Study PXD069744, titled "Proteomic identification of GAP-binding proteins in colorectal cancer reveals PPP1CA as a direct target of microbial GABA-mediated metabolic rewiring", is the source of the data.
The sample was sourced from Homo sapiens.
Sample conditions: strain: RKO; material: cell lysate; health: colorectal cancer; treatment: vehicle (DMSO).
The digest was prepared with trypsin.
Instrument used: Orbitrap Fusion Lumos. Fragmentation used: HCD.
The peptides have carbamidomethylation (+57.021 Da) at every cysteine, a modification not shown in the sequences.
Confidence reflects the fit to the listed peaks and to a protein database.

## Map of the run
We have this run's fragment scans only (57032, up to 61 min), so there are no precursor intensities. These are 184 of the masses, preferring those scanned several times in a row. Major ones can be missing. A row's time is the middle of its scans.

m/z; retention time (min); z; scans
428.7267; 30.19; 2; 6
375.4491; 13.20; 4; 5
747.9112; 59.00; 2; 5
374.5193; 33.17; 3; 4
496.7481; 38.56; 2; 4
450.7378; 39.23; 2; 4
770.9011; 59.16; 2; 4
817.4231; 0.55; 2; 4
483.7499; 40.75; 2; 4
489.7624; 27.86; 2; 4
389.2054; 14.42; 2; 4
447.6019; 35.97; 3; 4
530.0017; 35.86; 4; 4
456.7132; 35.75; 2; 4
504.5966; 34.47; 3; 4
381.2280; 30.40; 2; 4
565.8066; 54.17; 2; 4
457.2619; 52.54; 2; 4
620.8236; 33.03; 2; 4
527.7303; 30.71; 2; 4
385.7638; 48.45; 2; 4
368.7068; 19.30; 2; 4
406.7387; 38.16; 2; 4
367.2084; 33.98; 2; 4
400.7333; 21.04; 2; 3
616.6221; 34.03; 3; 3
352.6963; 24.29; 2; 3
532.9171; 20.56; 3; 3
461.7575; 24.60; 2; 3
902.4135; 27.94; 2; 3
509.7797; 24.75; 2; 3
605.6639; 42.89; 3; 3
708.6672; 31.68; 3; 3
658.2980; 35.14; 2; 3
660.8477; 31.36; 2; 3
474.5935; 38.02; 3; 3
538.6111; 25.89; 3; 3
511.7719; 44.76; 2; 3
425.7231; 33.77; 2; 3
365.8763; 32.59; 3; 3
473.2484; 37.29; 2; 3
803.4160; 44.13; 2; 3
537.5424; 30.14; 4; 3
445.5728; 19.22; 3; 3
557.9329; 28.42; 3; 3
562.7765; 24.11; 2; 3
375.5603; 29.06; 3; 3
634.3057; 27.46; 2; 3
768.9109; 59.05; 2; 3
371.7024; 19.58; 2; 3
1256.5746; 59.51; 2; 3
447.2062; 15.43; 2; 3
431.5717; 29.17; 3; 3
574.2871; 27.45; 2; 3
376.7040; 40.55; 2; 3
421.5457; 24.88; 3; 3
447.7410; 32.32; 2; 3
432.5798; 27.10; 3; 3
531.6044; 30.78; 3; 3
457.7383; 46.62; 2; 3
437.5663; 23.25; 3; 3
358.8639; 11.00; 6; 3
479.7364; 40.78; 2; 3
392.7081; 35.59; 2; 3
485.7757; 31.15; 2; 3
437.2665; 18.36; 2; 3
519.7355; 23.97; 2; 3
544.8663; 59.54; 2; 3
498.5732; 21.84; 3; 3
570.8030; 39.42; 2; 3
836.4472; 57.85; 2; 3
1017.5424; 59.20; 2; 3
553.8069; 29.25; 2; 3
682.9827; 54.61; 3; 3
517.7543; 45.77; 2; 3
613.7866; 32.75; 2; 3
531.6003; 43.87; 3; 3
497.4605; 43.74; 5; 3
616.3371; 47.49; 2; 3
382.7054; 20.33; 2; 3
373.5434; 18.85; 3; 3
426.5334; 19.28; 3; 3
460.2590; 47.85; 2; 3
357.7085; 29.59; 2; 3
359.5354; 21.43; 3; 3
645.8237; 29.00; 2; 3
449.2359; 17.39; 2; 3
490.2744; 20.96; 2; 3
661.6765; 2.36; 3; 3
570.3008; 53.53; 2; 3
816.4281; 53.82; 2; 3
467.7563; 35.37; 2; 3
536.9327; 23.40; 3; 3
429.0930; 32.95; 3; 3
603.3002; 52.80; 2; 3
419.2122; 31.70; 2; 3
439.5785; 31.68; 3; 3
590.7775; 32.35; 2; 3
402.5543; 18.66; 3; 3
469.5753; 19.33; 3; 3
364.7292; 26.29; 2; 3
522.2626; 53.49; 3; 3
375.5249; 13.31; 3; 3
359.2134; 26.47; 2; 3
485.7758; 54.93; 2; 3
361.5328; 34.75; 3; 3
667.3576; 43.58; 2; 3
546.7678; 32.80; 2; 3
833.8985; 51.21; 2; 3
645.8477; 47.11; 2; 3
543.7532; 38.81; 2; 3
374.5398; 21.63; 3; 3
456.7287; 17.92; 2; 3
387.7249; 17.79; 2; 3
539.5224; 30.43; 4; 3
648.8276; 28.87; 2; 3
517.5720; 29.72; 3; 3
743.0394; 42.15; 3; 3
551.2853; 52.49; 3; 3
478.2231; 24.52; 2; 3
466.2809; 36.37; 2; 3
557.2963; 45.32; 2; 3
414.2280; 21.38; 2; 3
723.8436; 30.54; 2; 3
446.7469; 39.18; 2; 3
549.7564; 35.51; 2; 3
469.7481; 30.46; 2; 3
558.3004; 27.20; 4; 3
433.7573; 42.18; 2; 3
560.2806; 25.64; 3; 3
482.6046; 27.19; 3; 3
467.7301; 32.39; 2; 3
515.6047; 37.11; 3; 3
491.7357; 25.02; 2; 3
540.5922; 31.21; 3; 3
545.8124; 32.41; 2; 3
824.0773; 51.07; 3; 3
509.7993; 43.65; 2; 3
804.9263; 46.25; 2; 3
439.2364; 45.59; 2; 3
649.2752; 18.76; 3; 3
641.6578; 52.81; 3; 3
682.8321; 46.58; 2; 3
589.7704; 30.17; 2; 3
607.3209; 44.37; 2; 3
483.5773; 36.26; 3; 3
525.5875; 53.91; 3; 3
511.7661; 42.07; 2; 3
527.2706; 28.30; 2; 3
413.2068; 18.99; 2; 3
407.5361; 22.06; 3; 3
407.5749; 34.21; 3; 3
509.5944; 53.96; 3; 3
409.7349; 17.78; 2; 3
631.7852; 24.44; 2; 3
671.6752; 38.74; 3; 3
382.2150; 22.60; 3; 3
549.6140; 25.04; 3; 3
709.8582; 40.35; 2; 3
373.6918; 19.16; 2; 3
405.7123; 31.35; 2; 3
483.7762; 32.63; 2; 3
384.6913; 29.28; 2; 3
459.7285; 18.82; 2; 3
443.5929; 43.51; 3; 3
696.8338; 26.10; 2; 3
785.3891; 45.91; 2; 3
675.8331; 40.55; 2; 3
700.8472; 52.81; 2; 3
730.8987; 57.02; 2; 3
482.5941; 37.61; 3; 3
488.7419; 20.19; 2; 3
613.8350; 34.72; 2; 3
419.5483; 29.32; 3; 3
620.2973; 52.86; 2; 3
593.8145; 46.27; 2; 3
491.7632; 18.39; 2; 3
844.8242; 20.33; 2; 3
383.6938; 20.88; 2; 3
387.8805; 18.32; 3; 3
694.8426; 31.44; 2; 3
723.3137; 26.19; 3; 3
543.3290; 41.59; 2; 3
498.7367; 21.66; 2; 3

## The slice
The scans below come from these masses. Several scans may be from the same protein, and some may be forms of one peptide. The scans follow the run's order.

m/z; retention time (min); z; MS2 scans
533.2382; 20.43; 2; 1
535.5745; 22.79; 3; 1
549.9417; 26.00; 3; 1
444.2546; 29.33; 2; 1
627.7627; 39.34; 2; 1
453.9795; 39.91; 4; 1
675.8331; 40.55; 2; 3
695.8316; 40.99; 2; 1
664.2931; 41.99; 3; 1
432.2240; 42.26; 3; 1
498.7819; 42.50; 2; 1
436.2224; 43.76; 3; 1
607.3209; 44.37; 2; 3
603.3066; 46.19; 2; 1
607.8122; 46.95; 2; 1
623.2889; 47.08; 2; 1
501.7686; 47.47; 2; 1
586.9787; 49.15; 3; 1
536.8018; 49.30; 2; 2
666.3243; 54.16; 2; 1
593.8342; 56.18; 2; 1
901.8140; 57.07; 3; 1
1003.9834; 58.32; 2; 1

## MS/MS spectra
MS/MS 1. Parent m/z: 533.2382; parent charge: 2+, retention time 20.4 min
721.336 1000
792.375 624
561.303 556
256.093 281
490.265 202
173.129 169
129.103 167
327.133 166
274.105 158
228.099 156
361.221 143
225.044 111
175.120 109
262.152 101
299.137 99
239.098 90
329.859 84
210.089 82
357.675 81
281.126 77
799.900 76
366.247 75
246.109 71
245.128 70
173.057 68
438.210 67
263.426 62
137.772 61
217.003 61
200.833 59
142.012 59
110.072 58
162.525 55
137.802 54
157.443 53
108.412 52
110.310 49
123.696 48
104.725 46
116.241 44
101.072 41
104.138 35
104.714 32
Ion assignments:
175.120 → y1 +R
262.152 → y2 +S
361.221 → y3 +V
490.265 → y4 +E
561.303 → y5 +A
721.336 → y6 +C
792.375 → y7 +A
173.057 → b2 +DG
274.105 → b3 +T
245.128 → y2-NH3
438.210 → y8-H2O++
256.093 → b3-H2O
327.133 → b4-H2O
246.109 → a3
Hits:
#1 DGTACAEVSR - 99%
Source protein: Lanosterol synthase (LSS, P48449)

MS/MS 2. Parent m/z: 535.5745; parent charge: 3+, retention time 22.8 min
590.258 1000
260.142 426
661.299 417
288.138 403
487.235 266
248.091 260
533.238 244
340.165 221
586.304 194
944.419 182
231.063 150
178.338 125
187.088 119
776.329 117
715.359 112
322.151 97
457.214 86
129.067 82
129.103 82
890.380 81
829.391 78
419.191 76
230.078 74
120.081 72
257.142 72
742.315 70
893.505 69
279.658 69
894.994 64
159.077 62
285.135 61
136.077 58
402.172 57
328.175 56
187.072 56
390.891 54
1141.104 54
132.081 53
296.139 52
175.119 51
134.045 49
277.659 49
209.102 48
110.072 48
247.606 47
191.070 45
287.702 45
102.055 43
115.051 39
Ion assignments:
134.045 → y1 +D
419.191 → y3 +RE
533.238 → y4 +N
590.258 → y5 +G
661.299 → y6 +A
776.329 → y7 +D
340.165 → b3 +TTH
487.235 → b4 +F
586.304 → b5 +V
829.391 → b8 +EGG
944.419 → b9 +D
322.151 → b3-H2O
115.051 → internal GG
129.067 → internal AG
159.077 → internal EG-CO
187.072 → internal EG
230.078 → internal GGD
257.142 → internal HF-CO
285.135 → internal HF
328.175 → internal GNR
102.055 → immonium E
110.072 → immonium H
120.081 → immonium F
Hits:
#1 TTHFVEGGDAGNRED - 99%
Source protein: Large ribosomal subunit protein uL30 (RPL7, P18124)

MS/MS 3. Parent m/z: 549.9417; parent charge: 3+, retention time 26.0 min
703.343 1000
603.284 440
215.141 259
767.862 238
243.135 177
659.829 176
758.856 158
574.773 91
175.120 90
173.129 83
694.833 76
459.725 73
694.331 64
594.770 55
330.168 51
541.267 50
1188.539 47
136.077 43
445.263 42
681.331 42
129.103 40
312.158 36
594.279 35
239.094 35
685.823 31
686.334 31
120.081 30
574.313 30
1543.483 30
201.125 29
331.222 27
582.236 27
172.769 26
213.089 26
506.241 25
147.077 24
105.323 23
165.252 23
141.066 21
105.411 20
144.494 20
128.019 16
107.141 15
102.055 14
Ion assignments:
175.120 → y1 +R
331.222 → y2 +R
445.263 → y3 +N
574.313 → y4 +E
703.343 → y5 +E
459.725 → y7++ +NT
574.773 → y9++ +TE
603.284 → y10++ +G
659.829 → y11++ +I
767.862 → y13++ +Q(deam)S
243.135 → b2 +LQ(deam)
330.168 → b3 +S
686.334 → y5-NH3
1188.539 → y10-NH3
594.279 → y10-H2O++
594.770 → y10-NH3++
694.331 → y12-H2O++
694.833 → y12-NH3++
758.856 → y13-H2O++
312.158 → b3-H2O
215.141 → a2
173.129 → internal SI-CO
201.125 → internal SI
102.055 → immonium E
Hits:
#1 LQ(deam)SIGTENTEENRR - 99%
Source protein: Fructose-bisphosphate aldolase A (ALDOA, P04075)

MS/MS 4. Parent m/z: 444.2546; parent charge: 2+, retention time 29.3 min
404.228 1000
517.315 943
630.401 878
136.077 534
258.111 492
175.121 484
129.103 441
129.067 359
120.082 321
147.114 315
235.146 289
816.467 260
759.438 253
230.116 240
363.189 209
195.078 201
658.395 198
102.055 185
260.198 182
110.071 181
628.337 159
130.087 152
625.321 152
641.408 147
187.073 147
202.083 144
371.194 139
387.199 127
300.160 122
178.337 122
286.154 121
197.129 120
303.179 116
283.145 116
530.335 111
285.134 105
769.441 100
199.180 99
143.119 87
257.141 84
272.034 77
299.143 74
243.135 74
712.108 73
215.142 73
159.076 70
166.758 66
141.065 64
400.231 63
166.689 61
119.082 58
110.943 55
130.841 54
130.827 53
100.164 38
Ion assignments:
175.121 → y1 +R
303.179 → y2 +Q
404.228 → y3 +T
517.315 → y4 +I
630.401 → y5 +L
759.438 → y6 +E
816.467 → y7 +G
129.067 → b2 +AG
258.111 → b3 +E
371.194 → b4 +L
286.154 → y2-NH3
387.199 → y3-NH3
230.116 → a3
159.076 → internal GE-CO
187.073 → internal GE
197.129 → internal IT-H2O
215.142 → internal IT
243.135 → internal EL
300.160 → internal GEL
102.055 → immonium E
Hits:
#1 AGELITQR - 99%
Source protein: Prohibitin 1 (PHB1, P35232)

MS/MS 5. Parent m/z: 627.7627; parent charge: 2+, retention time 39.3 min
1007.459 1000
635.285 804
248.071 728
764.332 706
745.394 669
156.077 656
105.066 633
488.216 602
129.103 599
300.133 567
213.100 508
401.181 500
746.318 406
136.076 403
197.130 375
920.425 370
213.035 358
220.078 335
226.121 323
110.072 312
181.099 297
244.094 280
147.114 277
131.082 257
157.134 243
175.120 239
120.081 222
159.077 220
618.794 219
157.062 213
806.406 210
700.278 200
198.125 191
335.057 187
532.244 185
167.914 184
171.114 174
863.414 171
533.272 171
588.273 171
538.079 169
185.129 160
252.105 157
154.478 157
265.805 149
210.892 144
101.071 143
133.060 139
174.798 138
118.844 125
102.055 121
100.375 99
Ion assignments:
156.077 → y1 +H
213.100 → y2 +G
300.133 → y3 +S
401.181 → y4 +T
488.216 → y5 +S
635.285 → y6 +F
764.332 → y7 +E
863.414 → y8 +V
920.425 → y9 +G
1007.459 → y10 +S
248.071 → b2 +SC
746.318 → y7-H2O
220.078 → a2
102.055 → immonium E
110.072 → immonium H
120.081 → immonium F
Hits:
#1 SCSGVEFSTSGH - 99%
Source protein: Non-selective voltage-gated ion channel VDAC3 (VDAC3, Q9Y277)

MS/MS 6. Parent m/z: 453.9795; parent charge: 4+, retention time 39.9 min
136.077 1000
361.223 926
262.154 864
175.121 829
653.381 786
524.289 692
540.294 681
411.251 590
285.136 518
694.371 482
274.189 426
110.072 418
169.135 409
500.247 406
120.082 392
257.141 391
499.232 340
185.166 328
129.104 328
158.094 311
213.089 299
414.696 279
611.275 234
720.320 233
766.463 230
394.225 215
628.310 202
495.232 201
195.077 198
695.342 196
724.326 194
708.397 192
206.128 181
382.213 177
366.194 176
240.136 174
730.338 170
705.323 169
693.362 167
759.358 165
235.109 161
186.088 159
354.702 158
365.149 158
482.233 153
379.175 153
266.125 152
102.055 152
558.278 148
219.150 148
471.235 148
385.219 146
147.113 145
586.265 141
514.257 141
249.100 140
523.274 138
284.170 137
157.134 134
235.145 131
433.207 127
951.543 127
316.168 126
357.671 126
Ion assignments:
147.113 → y1 +K
284.170 → y2 +H
385.219 → y3 +T
500.247 → y4 +D
628.310 → y5 +Q
759.358 → y6 +M
379.175 → b7++
414.696 → b8++ +A
471.235 → b9++ +L
129.104 → y1-H2O
482.233 → y4-H2O
611.275 → y5-NH3
195.077 → b2-NH3
110.072 → immonium H
Hits:
#1 NPVHN(deam)GHALLMQDTHK - 45%
#2 N(deam)PVHNGHALLMQDTHK - 40%
The fragments leave the site open.
Source protein: Bifunctional 3'-phosphoadenosine 5'-phosphosulfate synthase 1 (PAPSS1, O43252)

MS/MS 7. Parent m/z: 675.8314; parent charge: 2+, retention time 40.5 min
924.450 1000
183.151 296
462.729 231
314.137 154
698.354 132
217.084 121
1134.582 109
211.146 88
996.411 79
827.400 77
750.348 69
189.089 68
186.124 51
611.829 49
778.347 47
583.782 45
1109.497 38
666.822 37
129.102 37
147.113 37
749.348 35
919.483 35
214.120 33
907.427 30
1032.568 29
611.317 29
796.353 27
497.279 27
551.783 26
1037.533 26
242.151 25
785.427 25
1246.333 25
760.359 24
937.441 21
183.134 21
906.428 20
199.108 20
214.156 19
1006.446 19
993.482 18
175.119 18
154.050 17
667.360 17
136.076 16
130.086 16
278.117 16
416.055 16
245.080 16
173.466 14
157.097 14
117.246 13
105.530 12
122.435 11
Ion assignments:
147.113 → y1 +K
497.279 → y5
611.317 → y6 +N
698.354 → y7 +S
827.400 → y8 +E
924.450 → y9 +P
462.729 → y9++
1037.533 → y10 +I
1134.582 → y11 +P
217.084 → b2 +SE
314.137 → b3 +P
129.102 → y1-H2O
130.086 → y1-NH3
906.428 → y9-H2O
907.427 → y9-NH3
189.089 → a2
666.822 → parent-H2O++
183.151 → internal PI-CO
211.146 → internal PI
Hits:
#1 SEPIPESND(-h2o)GPVK - 85%
#2 anything else - 15%
Source protein: Protein disulfide-isomerase A3 (PDIA3, P30101)

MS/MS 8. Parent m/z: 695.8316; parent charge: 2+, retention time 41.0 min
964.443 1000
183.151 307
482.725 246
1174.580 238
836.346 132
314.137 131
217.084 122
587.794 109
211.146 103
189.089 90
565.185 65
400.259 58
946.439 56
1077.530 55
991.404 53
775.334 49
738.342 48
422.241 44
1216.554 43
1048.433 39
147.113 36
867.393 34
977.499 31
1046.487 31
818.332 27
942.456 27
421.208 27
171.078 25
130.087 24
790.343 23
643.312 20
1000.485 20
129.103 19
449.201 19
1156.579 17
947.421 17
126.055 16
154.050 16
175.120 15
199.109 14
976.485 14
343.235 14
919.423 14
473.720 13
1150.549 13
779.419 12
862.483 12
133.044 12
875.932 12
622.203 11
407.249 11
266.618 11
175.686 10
Against scan 7, this peptide measures about 40.00 Da heavier. Recurring here: scan 7's b2, b3 and y1. Moved by the same mass, divided by the ion's charge: scan 7's y7 to 738.342, y8 to 867.393, y9 to 964.443, y9++ to 482.725, y10 to 1077.530.
Ion assignments:
147.113 → y1 +K
343.235 → y3 +PV
400.259 → y4 +G
738.342 → y7 +SND(na)
867.393 → y8 +E
964.443 → y9 +P
482.725 → y9++
1077.530 → y10 +I
1174.580 → y11 +P
587.794 → y11++
217.084 → b2 +SE
314.137 → b3 +P
991.404 → b9
1048.433 → b10 +G
129.103 → y1-H2O
130.087 → y1-NH3
946.439 → y9-H2O
947.421 → y9-NH3
473.720 → y9-H2O++
1156.579 → y11-H2O
643.312 → y12-H2O++
189.089 → a2
183.151 → internal PI-CO
211.146 → internal PI
Hits:
#1 SEPIPESNDGPVK plus a sodium ion in place of a proton (+21.982 Da), site not determined - 90%
Source protein: Protein disulfide-isomerase A3 (PDIA3, P30101)

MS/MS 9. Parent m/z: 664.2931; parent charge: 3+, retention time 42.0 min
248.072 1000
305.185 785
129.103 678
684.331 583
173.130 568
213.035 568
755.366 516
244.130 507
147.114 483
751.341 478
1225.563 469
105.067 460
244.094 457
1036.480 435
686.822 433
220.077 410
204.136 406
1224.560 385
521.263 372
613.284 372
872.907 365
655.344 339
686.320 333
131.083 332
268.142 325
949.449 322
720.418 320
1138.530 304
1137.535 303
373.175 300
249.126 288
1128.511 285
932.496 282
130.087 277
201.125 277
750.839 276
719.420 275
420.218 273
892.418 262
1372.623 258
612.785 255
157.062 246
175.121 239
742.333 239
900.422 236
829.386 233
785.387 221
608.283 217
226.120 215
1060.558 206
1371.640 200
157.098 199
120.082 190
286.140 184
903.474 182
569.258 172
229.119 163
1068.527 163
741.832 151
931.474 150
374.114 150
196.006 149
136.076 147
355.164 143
Relative to scan 5, this peptide measures about 736.35 Da heavier. Recurring here: that scan's b2. Shifted by that mass: that scan's y1 to 892.418 (y8 here), y2 to 949.449 (y9 here), y3 to 1036.480 (y10 here), y4 to 1137.535 (y11 here), y5 to 1224.560 (y12 here).
Ion assignments:
147.114 → y1 +K
204.136 → y2 +G
305.185 → y3 +T
420.218 → y4 +D
521.263 → y5 +T
684.331 → y6 +Y
755.366 → y7 +A
892.418 → y8 +H
949.449 → y9 +G
1036.480 → y10 +S
1137.535 → y11 +T
1224.560 → y12 +S
612.785 → y12++
1371.640 → y13 +F
686.320 → y13++
750.839 → y14++ +E
248.072 → b2 +SC
129.103 → y1-H2O
130.087 → y1-NH3
741.832 → y14-H2O++
742.333 → y14-NH3++
374.114 → b4-H2O
220.077 → a2
157.098 → internal GV
201.125 → internal VE-CO
226.120 → internal SGV-H2O
229.119 → internal VE
244.130 → internal SGV
286.140 → internal GVE
373.175 → internal SGVE
120.082 → immonium F
136.076 → immonium Y
613.284 → y12++ iso1
686.822 → y13++ iso1
751.341 → y14++ iso1
1138.530 → y11 iso1
1225.563 → y12 iso1
Hits:
#1 SCSGVEFSTSGHAYTDTGK - 99%
Source protein: Non-selective voltage-gated ion channel VDAC3 (VDAC3, Q9Y277)

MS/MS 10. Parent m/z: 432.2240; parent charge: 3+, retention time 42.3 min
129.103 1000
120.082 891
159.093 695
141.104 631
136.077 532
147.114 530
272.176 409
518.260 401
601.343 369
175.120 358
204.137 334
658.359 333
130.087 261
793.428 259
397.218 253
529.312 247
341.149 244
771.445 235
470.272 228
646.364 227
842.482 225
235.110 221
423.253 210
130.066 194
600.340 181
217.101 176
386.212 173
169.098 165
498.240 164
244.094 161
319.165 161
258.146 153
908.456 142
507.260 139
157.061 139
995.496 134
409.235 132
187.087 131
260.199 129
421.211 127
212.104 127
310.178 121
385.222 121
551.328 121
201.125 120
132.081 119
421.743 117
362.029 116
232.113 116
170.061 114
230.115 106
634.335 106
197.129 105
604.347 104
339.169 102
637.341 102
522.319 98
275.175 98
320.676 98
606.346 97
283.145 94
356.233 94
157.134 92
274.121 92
Ion assignments:
147.114 → y1 +K
275.175 → y2 +Q
518.260 → y4 +DQ
646.364 → y5 +K
793.428 → y6 +F
397.218 → y6++
908.456 → y7 +D
995.496 → y8 +S
498.240 → y8++
129.103 → y1-H2O
130.087 → y1-NH3
258.146 → y2-NH3
385.222 → y3-H2O
386.212 → y3-NH3
272.176 → a2
120.082 → immonium F
159.093 → immonium W
Hits:
#1 LWSDFKDQQK - 98%
Source protein: Probable ATP-dependent RNA helicase DDX46 (DDX46, Q7L014)

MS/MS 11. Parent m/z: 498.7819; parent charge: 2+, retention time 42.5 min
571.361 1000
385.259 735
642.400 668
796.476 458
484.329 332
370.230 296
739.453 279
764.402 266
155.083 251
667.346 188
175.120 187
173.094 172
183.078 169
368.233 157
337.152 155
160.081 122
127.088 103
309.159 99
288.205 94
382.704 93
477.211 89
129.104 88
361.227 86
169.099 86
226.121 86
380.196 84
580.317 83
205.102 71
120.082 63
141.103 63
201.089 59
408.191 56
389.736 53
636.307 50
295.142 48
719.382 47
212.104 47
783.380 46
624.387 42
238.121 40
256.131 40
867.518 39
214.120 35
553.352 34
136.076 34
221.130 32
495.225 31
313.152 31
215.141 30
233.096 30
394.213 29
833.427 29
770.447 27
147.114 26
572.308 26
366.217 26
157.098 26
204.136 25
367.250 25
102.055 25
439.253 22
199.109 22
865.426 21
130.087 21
Ion assignments:
175.120 → y1 +R
288.205 → y2 +L
385.259 → y3 +P
484.329 → y4 +V
571.361 → y5 +S
642.400 → y6 +A
739.453 → y7 +P
370.230 → y7++
796.476 → y8 +G
867.518 → y9 +A
201.089 → b2 +Q(deam)A
367.250 → y3-H2O
368.233 → y3-NH3
553.352 → y5-H2O
624.387 → y6-H2O
361.227 → y7-H2O++
389.736 → y8-H2O++
183.078 → b2-H2O
337.152 → b4-H2O
408.191 → b5-H2O
495.225 → b6-H2O
102.055 → a1
173.094 → a2
127.088 → internal GP-CO
141.103 → internal PA-CO
155.083 → internal GP
169.099 → internal PA
226.121 → internal AGP
238.121 → internal PAS-H2O
256.131 → internal PAS
313.152 → internal GPAS
Hits:
#1 Q(deam)AGPASVPLR - 99%
Source protein: Protein disulfide-isomerase A3 (PDIA3, P30101)

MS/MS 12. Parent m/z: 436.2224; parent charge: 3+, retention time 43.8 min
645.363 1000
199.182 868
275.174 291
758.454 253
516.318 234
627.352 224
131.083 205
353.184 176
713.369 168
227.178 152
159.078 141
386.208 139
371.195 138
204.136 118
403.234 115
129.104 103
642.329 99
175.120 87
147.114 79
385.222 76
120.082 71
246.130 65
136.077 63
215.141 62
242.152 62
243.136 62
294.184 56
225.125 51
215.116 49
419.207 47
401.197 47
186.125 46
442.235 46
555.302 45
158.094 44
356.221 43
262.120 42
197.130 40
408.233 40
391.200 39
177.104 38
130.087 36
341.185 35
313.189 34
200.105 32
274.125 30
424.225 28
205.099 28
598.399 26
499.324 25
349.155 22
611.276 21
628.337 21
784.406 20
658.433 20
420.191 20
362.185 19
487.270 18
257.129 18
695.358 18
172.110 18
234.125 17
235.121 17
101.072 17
Ion assignments: no assignments
Hits: none found

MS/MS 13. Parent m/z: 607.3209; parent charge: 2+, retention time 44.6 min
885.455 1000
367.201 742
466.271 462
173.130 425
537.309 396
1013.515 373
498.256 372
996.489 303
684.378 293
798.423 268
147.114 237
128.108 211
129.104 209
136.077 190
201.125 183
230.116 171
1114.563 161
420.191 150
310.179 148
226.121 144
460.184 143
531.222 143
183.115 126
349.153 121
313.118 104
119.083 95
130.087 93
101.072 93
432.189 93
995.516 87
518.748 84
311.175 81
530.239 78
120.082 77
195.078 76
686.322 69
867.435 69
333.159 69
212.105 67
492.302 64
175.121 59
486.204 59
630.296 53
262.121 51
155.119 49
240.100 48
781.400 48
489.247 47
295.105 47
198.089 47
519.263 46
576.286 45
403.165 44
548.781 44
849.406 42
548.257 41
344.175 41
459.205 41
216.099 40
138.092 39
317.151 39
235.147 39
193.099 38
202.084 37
Ion assignments:
147.114 → y1 +K
310.179 → y2 +Y
367.201 → y3 +G
466.271 → y4 +V
537.309 → y5 +A
684.378 → y6 +F
798.423 → y7 +N
885.455 → y8 +S
1013.515 → y9 +Q
1114.563 → y10 +T
201.125 → b2 +VT
129.104 → y1-H2O
130.087 → y1-NH3
781.400 → y7-NH3
996.489 → y9-NH3
498.256 → y9-H2O++
548.781 → y10-H2O++
183.115 → b2-H2O
311.175 → b3-H2O
173.130 → a2
198.089 → internal QS-H2O
202.084 → internal SN
212.105 → internal TQ-H2O
216.099 → internal QS
230.116 → internal TQ
262.121 → internal NF
317.151 → internal TQS
333.159 → internal NFA
349.153 → internal SNF
420.191 → internal SNFA
101.072 → immonium Q
120.082 → immonium F
136.077 → immonium Y
Hits:
#1 VTQSNFAVGYK - 99%
Source protein: Non-selective voltage-gated ion channel VDAC1 (VDAC1, P21796)

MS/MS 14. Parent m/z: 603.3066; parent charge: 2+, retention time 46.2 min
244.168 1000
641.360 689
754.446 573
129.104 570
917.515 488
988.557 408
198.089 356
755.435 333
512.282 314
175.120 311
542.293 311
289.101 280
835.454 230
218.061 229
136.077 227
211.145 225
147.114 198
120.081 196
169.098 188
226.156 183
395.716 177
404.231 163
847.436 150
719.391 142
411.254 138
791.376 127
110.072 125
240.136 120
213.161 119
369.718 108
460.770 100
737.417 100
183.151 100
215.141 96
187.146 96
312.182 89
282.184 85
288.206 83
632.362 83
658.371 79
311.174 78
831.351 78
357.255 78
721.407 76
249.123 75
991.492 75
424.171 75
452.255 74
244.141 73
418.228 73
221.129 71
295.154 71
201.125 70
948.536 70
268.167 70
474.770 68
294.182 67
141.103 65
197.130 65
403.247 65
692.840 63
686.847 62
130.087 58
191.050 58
Ion assignments:
175.120 → y1 +R
312.182 → y2 +H
411.254 → y3 +V
542.293 → y4 +M
641.360 → y5 +V
754.446 → y6 +I
917.515 → y7 +Y
988.557 → y8 +A
218.061 → b2 +GC
289.101 → b3 +A
295.154 → y2-NH3
737.417 → y6-NH3
110.072 → immonium H
136.077 → immonium Y
Hits:
#1 GCAYIVMVHR - 99%
Source protein: SR-related and CTD-associated factor 4 (SCAF4, O95104)

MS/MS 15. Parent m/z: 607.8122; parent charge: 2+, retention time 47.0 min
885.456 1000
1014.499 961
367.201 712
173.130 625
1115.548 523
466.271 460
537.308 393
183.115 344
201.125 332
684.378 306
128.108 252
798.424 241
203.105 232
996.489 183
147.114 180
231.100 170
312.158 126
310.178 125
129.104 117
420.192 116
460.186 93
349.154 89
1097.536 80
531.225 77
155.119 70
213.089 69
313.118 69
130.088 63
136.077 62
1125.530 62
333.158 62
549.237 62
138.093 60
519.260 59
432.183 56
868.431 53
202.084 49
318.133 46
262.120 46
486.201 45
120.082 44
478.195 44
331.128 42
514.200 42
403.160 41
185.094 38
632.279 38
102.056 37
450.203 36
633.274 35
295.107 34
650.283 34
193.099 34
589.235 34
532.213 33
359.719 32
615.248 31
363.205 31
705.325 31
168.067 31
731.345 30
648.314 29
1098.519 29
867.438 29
Relative to scan 13, this peptide measures about 0.98 Da heavier. Shared peaks include scan 13's y1, y2, y3, y4, y5, y6, y7 and y8. Moved by the same mass: scan 13's y9 to 1014.499, y10 to 1115.548.
Ion assignments:
147.114 → y1 +K
310.178 → y2 +Y
367.201 → y3 +G
466.271 → y4 +V
537.308 → y5 +A
684.378 → y6 +F
798.424 → y7 +N
885.456 → y8 +S
1014.499 → y9 +Q(deam)
1115.548 → y10 +T
201.125 → b2 +VT
129.104 → y1-H2O
130.088 → y1-NH3
867.438 → y8-H2O
868.431 → y8-NH3
996.489 → y9-H2O
1097.536 → y10-H2O
1098.519 → y10-NH3
183.115 → b2-H2O
312.158 → b3-H2O
731.345 → b7-H2O
173.130 → a2
202.084 → internal SN
203.105 → internal TQ(deam)-CO
213.089 → internal TQ(deam)-H2O
231.100 → internal TQ(deam)
262.120 → internal NF
313.118 → internal Q(deam)SN-H2O
318.133 → internal TQ(deam)S
331.128 → internal Q(deam)SN
333.158 → internal NFA
349.154 → internal SNF
420.192 → internal SNFA
478.195 → internal Q(deam)SNF
120.082 → immonium F
136.077 → immonium Y
Hits:
#1 VTQ(deam)SNFAVGYK - 99%
Source protein: Non-selective voltage-gated ion channel VDAC1 (VDAC1, P21796)

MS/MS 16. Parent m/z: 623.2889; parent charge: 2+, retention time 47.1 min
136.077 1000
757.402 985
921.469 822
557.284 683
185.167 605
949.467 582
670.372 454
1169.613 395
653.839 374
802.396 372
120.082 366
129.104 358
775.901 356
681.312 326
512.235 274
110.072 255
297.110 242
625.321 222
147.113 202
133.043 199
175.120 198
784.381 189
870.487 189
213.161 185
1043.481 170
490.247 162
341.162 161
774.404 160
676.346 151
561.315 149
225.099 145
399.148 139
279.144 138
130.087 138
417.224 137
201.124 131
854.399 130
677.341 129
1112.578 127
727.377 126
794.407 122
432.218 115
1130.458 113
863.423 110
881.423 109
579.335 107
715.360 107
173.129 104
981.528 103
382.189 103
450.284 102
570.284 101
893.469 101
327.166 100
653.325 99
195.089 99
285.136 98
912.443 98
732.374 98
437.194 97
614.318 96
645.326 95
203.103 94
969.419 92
Ion assignments:
297.110 → y2 +YD
912.443 → y7
1043.481 → y8 +M
203.103 → b2 +TT
490.247 → b4 +MR
715.360 → b6 +PQ
802.396 → b7 +S
949.467 → b8 +F
570.284 → b5-NH3
784.381 → b7-H2O
774.404 → a7
921.469 → a8
120.082 → immonium F
136.077 → immonium Y
Hits:
#1 TTMRPQSFYD - 99%
Source protein: S-methyl-5'-thioadenosine phosphorylase (MTAP, Q13126)

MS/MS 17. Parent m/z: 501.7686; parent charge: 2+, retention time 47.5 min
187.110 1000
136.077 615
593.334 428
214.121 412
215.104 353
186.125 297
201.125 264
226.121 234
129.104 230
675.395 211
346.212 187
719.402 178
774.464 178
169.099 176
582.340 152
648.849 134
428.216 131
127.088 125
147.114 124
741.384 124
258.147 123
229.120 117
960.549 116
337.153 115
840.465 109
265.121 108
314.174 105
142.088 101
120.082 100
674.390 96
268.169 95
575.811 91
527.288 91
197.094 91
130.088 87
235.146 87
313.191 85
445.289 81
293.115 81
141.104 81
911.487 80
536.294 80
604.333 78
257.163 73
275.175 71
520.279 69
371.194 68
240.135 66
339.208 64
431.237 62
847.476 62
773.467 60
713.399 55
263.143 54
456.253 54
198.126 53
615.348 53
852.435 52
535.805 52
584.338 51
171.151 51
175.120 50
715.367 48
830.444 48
Ion assignments:
175.120 → y1 +R
674.390 → y6
428.216 → b4
741.384 → b7 +ELA
Hits:
#1 QAEVELASR - 25%
#2 CRELPAQK selected as M+1 - 5%
#3 anything else - 70%
Another sequence also explains some of the peaks.
Source protein: Plectin (PLEC, Q15149), if the peptide is right

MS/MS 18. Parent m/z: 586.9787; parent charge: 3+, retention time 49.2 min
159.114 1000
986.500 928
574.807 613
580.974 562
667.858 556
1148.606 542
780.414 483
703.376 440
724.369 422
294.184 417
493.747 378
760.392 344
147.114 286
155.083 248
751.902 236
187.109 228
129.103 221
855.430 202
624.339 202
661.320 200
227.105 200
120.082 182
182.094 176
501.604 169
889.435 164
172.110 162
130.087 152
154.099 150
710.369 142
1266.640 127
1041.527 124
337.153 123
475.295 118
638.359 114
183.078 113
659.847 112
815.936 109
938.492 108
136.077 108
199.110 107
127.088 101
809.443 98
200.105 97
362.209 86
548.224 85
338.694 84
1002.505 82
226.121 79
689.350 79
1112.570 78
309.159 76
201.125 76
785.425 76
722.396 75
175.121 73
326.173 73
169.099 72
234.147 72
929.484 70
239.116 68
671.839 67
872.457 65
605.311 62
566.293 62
Ion assignments:
147.114 → y1 +K
294.184 → y2 +F
1148.606 → y9
574.807 → y9++
624.339 → y10++ +V
667.858 → y11++ +S
703.376 → y12++ +A
751.902 → y13++ +P
501.604 → y13+++
780.414 → y14++ +G
815.936 → y15++ +A
200.105 → b2 +QA
129.103 → y1-H2O
130.087 → y1-NH3
566.293 → y9-NH3++
182.094 → b2-H2O
183.078 → b2-NH3
239.116 → b3-H2O
337.153 → b4-NH3
659.847 → b13-H2O++
724.369 → b14-H2O++
172.110 → a2
580.974 → parent-H2O+++
127.088 → internal GP-CO
155.083 → internal GP
159.114 → internal SV-CO
169.099 → internal PA
187.109 → internal SV
226.121 → internal AGP
120.082 → immonium F
Hits:
#1 QAGPASVPLRTEEEFK - 99%
Source protein: Protein disulfide-isomerase A3 (PDIA3, P30101)

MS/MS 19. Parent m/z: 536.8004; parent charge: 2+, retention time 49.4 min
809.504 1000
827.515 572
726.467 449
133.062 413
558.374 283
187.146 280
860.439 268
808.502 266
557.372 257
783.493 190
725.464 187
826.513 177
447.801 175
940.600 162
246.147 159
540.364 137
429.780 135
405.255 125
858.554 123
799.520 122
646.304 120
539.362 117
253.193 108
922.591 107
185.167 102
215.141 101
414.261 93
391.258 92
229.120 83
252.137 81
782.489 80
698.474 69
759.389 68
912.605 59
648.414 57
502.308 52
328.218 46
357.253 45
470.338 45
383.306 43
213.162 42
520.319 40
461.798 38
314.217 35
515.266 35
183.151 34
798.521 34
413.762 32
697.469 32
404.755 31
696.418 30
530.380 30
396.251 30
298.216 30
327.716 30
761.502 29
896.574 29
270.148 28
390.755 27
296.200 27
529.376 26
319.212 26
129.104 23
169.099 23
Ion assignments:
515.266 → y4
646.304 → y5 +M
759.389 → y6 +I
860.439 → y7 +T
213.162 → b2 +VI
296.200 → b3-H2O
185.167 → a2
Hits:
#1 VITIMQ(deam)NPR - 50%
#2 VITIMQN(deam)PR - 10%
#3 anything else - 40%
The fragments leave the site open.
Source protein: Small ribosomal subunit protein uS13 (RPS18, P62269), if the peptide is right

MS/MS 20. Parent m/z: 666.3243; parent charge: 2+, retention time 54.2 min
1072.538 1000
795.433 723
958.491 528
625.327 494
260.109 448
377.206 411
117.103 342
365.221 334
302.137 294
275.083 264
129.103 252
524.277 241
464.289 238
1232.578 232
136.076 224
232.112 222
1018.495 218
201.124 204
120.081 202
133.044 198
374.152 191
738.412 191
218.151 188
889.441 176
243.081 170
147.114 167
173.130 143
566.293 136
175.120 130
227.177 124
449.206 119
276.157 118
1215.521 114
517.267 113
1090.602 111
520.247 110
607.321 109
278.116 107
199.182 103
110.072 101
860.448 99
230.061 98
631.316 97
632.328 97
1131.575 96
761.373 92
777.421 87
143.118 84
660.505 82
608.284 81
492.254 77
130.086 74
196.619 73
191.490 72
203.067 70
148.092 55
Ion assignments:
147.114 → y1 +K
276.157 → y2 +Q(deam)
377.206 → y3 +T
524.277 → y4 +F
625.327 → y5 +T
738.412 → y6 +L
795.433 → y7 +G
958.491 → y8 +Y
1072.538 → y9 +N
1232.578 → y10 +C
260.109 → b2 +VC
374.152 → b3 +N
129.103 → y1-H2O
130.086 → y1-NH3
607.321 → y5-H2O
777.421 → y7-H2O
232.112 → a2
275.083 → internal CN
278.116 → internal NY
120.081 → immonium F
133.044 → immonium C(cam)
136.076 → immonium Y
Hits:
#1 VCNYGLTFTQ(deam)K - 99%
Source protein: Non-selective voltage-gated ion channel VDAC3 (VDAC3, Q9Y277)

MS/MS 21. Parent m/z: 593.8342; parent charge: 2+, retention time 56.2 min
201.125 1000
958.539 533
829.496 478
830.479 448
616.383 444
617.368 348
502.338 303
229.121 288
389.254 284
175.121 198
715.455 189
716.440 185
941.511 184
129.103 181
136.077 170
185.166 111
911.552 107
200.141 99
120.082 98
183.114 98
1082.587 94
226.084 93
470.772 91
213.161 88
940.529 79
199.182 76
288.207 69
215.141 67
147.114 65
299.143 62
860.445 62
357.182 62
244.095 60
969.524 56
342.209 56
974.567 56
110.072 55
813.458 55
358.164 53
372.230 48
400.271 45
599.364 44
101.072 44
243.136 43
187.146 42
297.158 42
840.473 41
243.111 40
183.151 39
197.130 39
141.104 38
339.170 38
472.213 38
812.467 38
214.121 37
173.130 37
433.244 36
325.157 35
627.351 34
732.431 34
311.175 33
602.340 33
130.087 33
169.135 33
Ion assignments:
175.121 → y1 +R
288.207 → y2 +L
389.254 → y3 +T
502.338 → y4 +I
616.383 → y5 +N
715.455 → y6 +V
830.479 → y7 +N(deam)
958.539 → y8 +Q
229.121 → b2 +DL
357.182 → b3 +Q
472.213 → b4 +N(deam)
372.230 → y3-NH3
599.364 → y5-NH3
812.467 → y7-H2O
813.458 → y7-NH3
940.529 → y8-H2O
941.511 → y8-NH3
470.772 → y8-H2O++
339.170 → b3-H2O
201.125 → a2
187.146 → internal IT-CO
197.130 → internal IT-H2O
214.121 → internal VN
215.141 → internal IT
244.095 → internal QN(deam)
101.072 → immonium Q
Hits:
#1 DLQN(deam)VNITLR - 80%
#2 DLQ(deam)NVNITLR - 5%
#3 anything else - 15%
The fragments leave the site open.
Source protein: Prohibitin 1 (PHB1, P35232)

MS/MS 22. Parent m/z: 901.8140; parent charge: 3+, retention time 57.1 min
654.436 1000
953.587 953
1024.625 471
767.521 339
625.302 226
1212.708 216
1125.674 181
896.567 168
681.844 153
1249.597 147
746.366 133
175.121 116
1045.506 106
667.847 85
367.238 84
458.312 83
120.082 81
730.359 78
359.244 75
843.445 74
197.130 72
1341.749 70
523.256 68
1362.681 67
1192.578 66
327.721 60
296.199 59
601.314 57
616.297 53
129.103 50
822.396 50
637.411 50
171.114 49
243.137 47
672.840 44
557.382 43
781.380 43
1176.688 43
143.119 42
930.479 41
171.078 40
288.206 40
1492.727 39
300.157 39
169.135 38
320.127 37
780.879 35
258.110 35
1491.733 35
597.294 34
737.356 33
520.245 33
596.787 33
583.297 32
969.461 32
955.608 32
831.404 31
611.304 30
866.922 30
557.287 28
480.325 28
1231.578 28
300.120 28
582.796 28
Ion assignments:
175.121 → y1 +R
288.206 → y2 +I
359.244 → y3 +A
458.312 → y4 +V
557.382 → y5 +V
654.436 → y6 +P
327.721 → y6++
767.521 → y7 +I
896.567 → y8 +E
953.587 → y9 +G
1024.625 → y10 +A
1125.674 → y11 +T
1212.708 → y12 +S
1341.749 → y13 +E
601.314 → b5
730.359 → b6 +E
843.445 → b7 +L
930.479 → b8 +S
1045.506 → b9 +D
523.256 → b9++
1192.578 → b10 +F
596.787 → b10++
1249.597 → b11 +G
625.302 → b11++
1362.681 → b12 +L
681.844 → b12++
1491.733 → b13 +E
746.366 → b13++
637.411 → y6-NH3
1231.578 → b11-H2O
616.297 → b11-H2O++
672.840 → b12-H2O++
737.356 → b13-H2O++
780.879 → b14-H2O++
831.404 → b15-H2O++
866.922 → b16-H2O++
143.119 → internal GL-CO
169.135 → internal PV-CO
171.114 → internal GL
197.130 → internal PV
243.137 → internal EL
258.110 → internal AGE
296.199 → internal PVV
300.157 → internal GLE
320.127 → internal DFG
367.238 → internal PVVA
480.325 → internal PVVAI
120.082 → immonium F
781.380 → b14-H2O++ iso1
1492.727 → b13 iso1
Hits:
#1 KTFSHELSDFGLESTAGEIPVVAIR - 99%
Source protein: Protein disulfide-isomerase A3 (PDIA3, P30101)

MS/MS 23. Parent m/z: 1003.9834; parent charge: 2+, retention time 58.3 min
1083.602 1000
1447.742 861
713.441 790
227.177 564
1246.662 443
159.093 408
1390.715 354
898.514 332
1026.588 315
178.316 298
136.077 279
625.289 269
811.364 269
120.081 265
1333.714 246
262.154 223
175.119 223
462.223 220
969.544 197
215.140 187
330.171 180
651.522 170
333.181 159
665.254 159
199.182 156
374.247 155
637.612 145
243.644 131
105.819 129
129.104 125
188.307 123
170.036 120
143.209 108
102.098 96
Ion assignments:
333.181 → y3 +ADK
462.223 → y4 +E
625.289 → y5 +Y
811.364 → y6 +W
215.140 → b2 +IT
330.171 → b3 +D
129.104 → y1-H2O
136.077 → immonium Y
159.093 → immonium W
Hits:
#1 ITDAYLDQYLWYEADK - 90%
Source protein: Pre-mRNA-processing-splicing factor 8 (PRPF8, Q6P2Q9)

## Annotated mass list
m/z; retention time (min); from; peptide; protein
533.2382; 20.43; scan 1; DGTACAEVSR; LSS
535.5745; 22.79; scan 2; TTHFVEGGDAGNRED; RPL7
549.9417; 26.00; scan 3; LQ(deam)SIGTENTEENRR; ALDOA
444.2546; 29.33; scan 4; AGELITQR; PHB1
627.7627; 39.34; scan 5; SCSGVEFSTSGH; VDAC3
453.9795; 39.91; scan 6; NPVHN(deam)GHALLMQDTHK (site uncertain); PAPSS1
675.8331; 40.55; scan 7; SEPIPESND(-h2o)GPVK; PDIA3
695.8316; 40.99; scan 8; SEPIPESNDGPVK plus a sodium ion in place of a proton (+21.982 Da), site not determined; PDIA3
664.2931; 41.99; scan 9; SCSGVEFSTSGHAYTDTGK; VDAC3
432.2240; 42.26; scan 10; LWSDFKDQQK; DDX46
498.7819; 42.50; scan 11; Q(deam)AGPASVPLR; PDIA3
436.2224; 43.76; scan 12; unknown; -
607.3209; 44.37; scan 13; VTQSNFAVGYK; VDAC1
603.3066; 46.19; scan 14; GCAYIVMVHR; SCAF4
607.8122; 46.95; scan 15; VTQ(deam)SNFAVGYK; VDAC1
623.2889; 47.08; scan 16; TTMRPQSFYD; MTAP
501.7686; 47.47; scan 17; QAEVELASR (only a guess); PLEC, if the peptide is right
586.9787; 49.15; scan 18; QAGPASVPLRTEEEFK; PDIA3
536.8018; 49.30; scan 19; VITIMQ(deam)NPR (uncertain); RPS18, if the peptide is right
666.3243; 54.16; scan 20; VCNYGLTFTQ(deam)K; VDAC3
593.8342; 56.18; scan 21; DLQN(deam)VNITLR (site uncertain); PHB1
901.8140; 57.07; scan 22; KTFSHELSDFGLESTAGEIPVVAIR; PDIA3
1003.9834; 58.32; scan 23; ITDAYLDQYLWYEADK; PRPF8

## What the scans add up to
- Scans 4 and 21: 2 peptides of Prohibitin 1 (PHB1, P35232). These scans cover residues 84-93 and 136-143 of its 272 residues.
- Scans 5, 9 and 20: 3 peptides of Non-selective voltage-gated ion channel VDAC3 (VDAC3, Q9Y277). These scans cover residues 35-53 and 64-74 of its 283 residues.
- Scans 7, 8, 11, 18 and 22: 4 peptides of Protein disulfide-isomerase A3 (PDIA3, P30101). These scans cover residues 131-146, 305-329 and 367-379 of its 505 residues.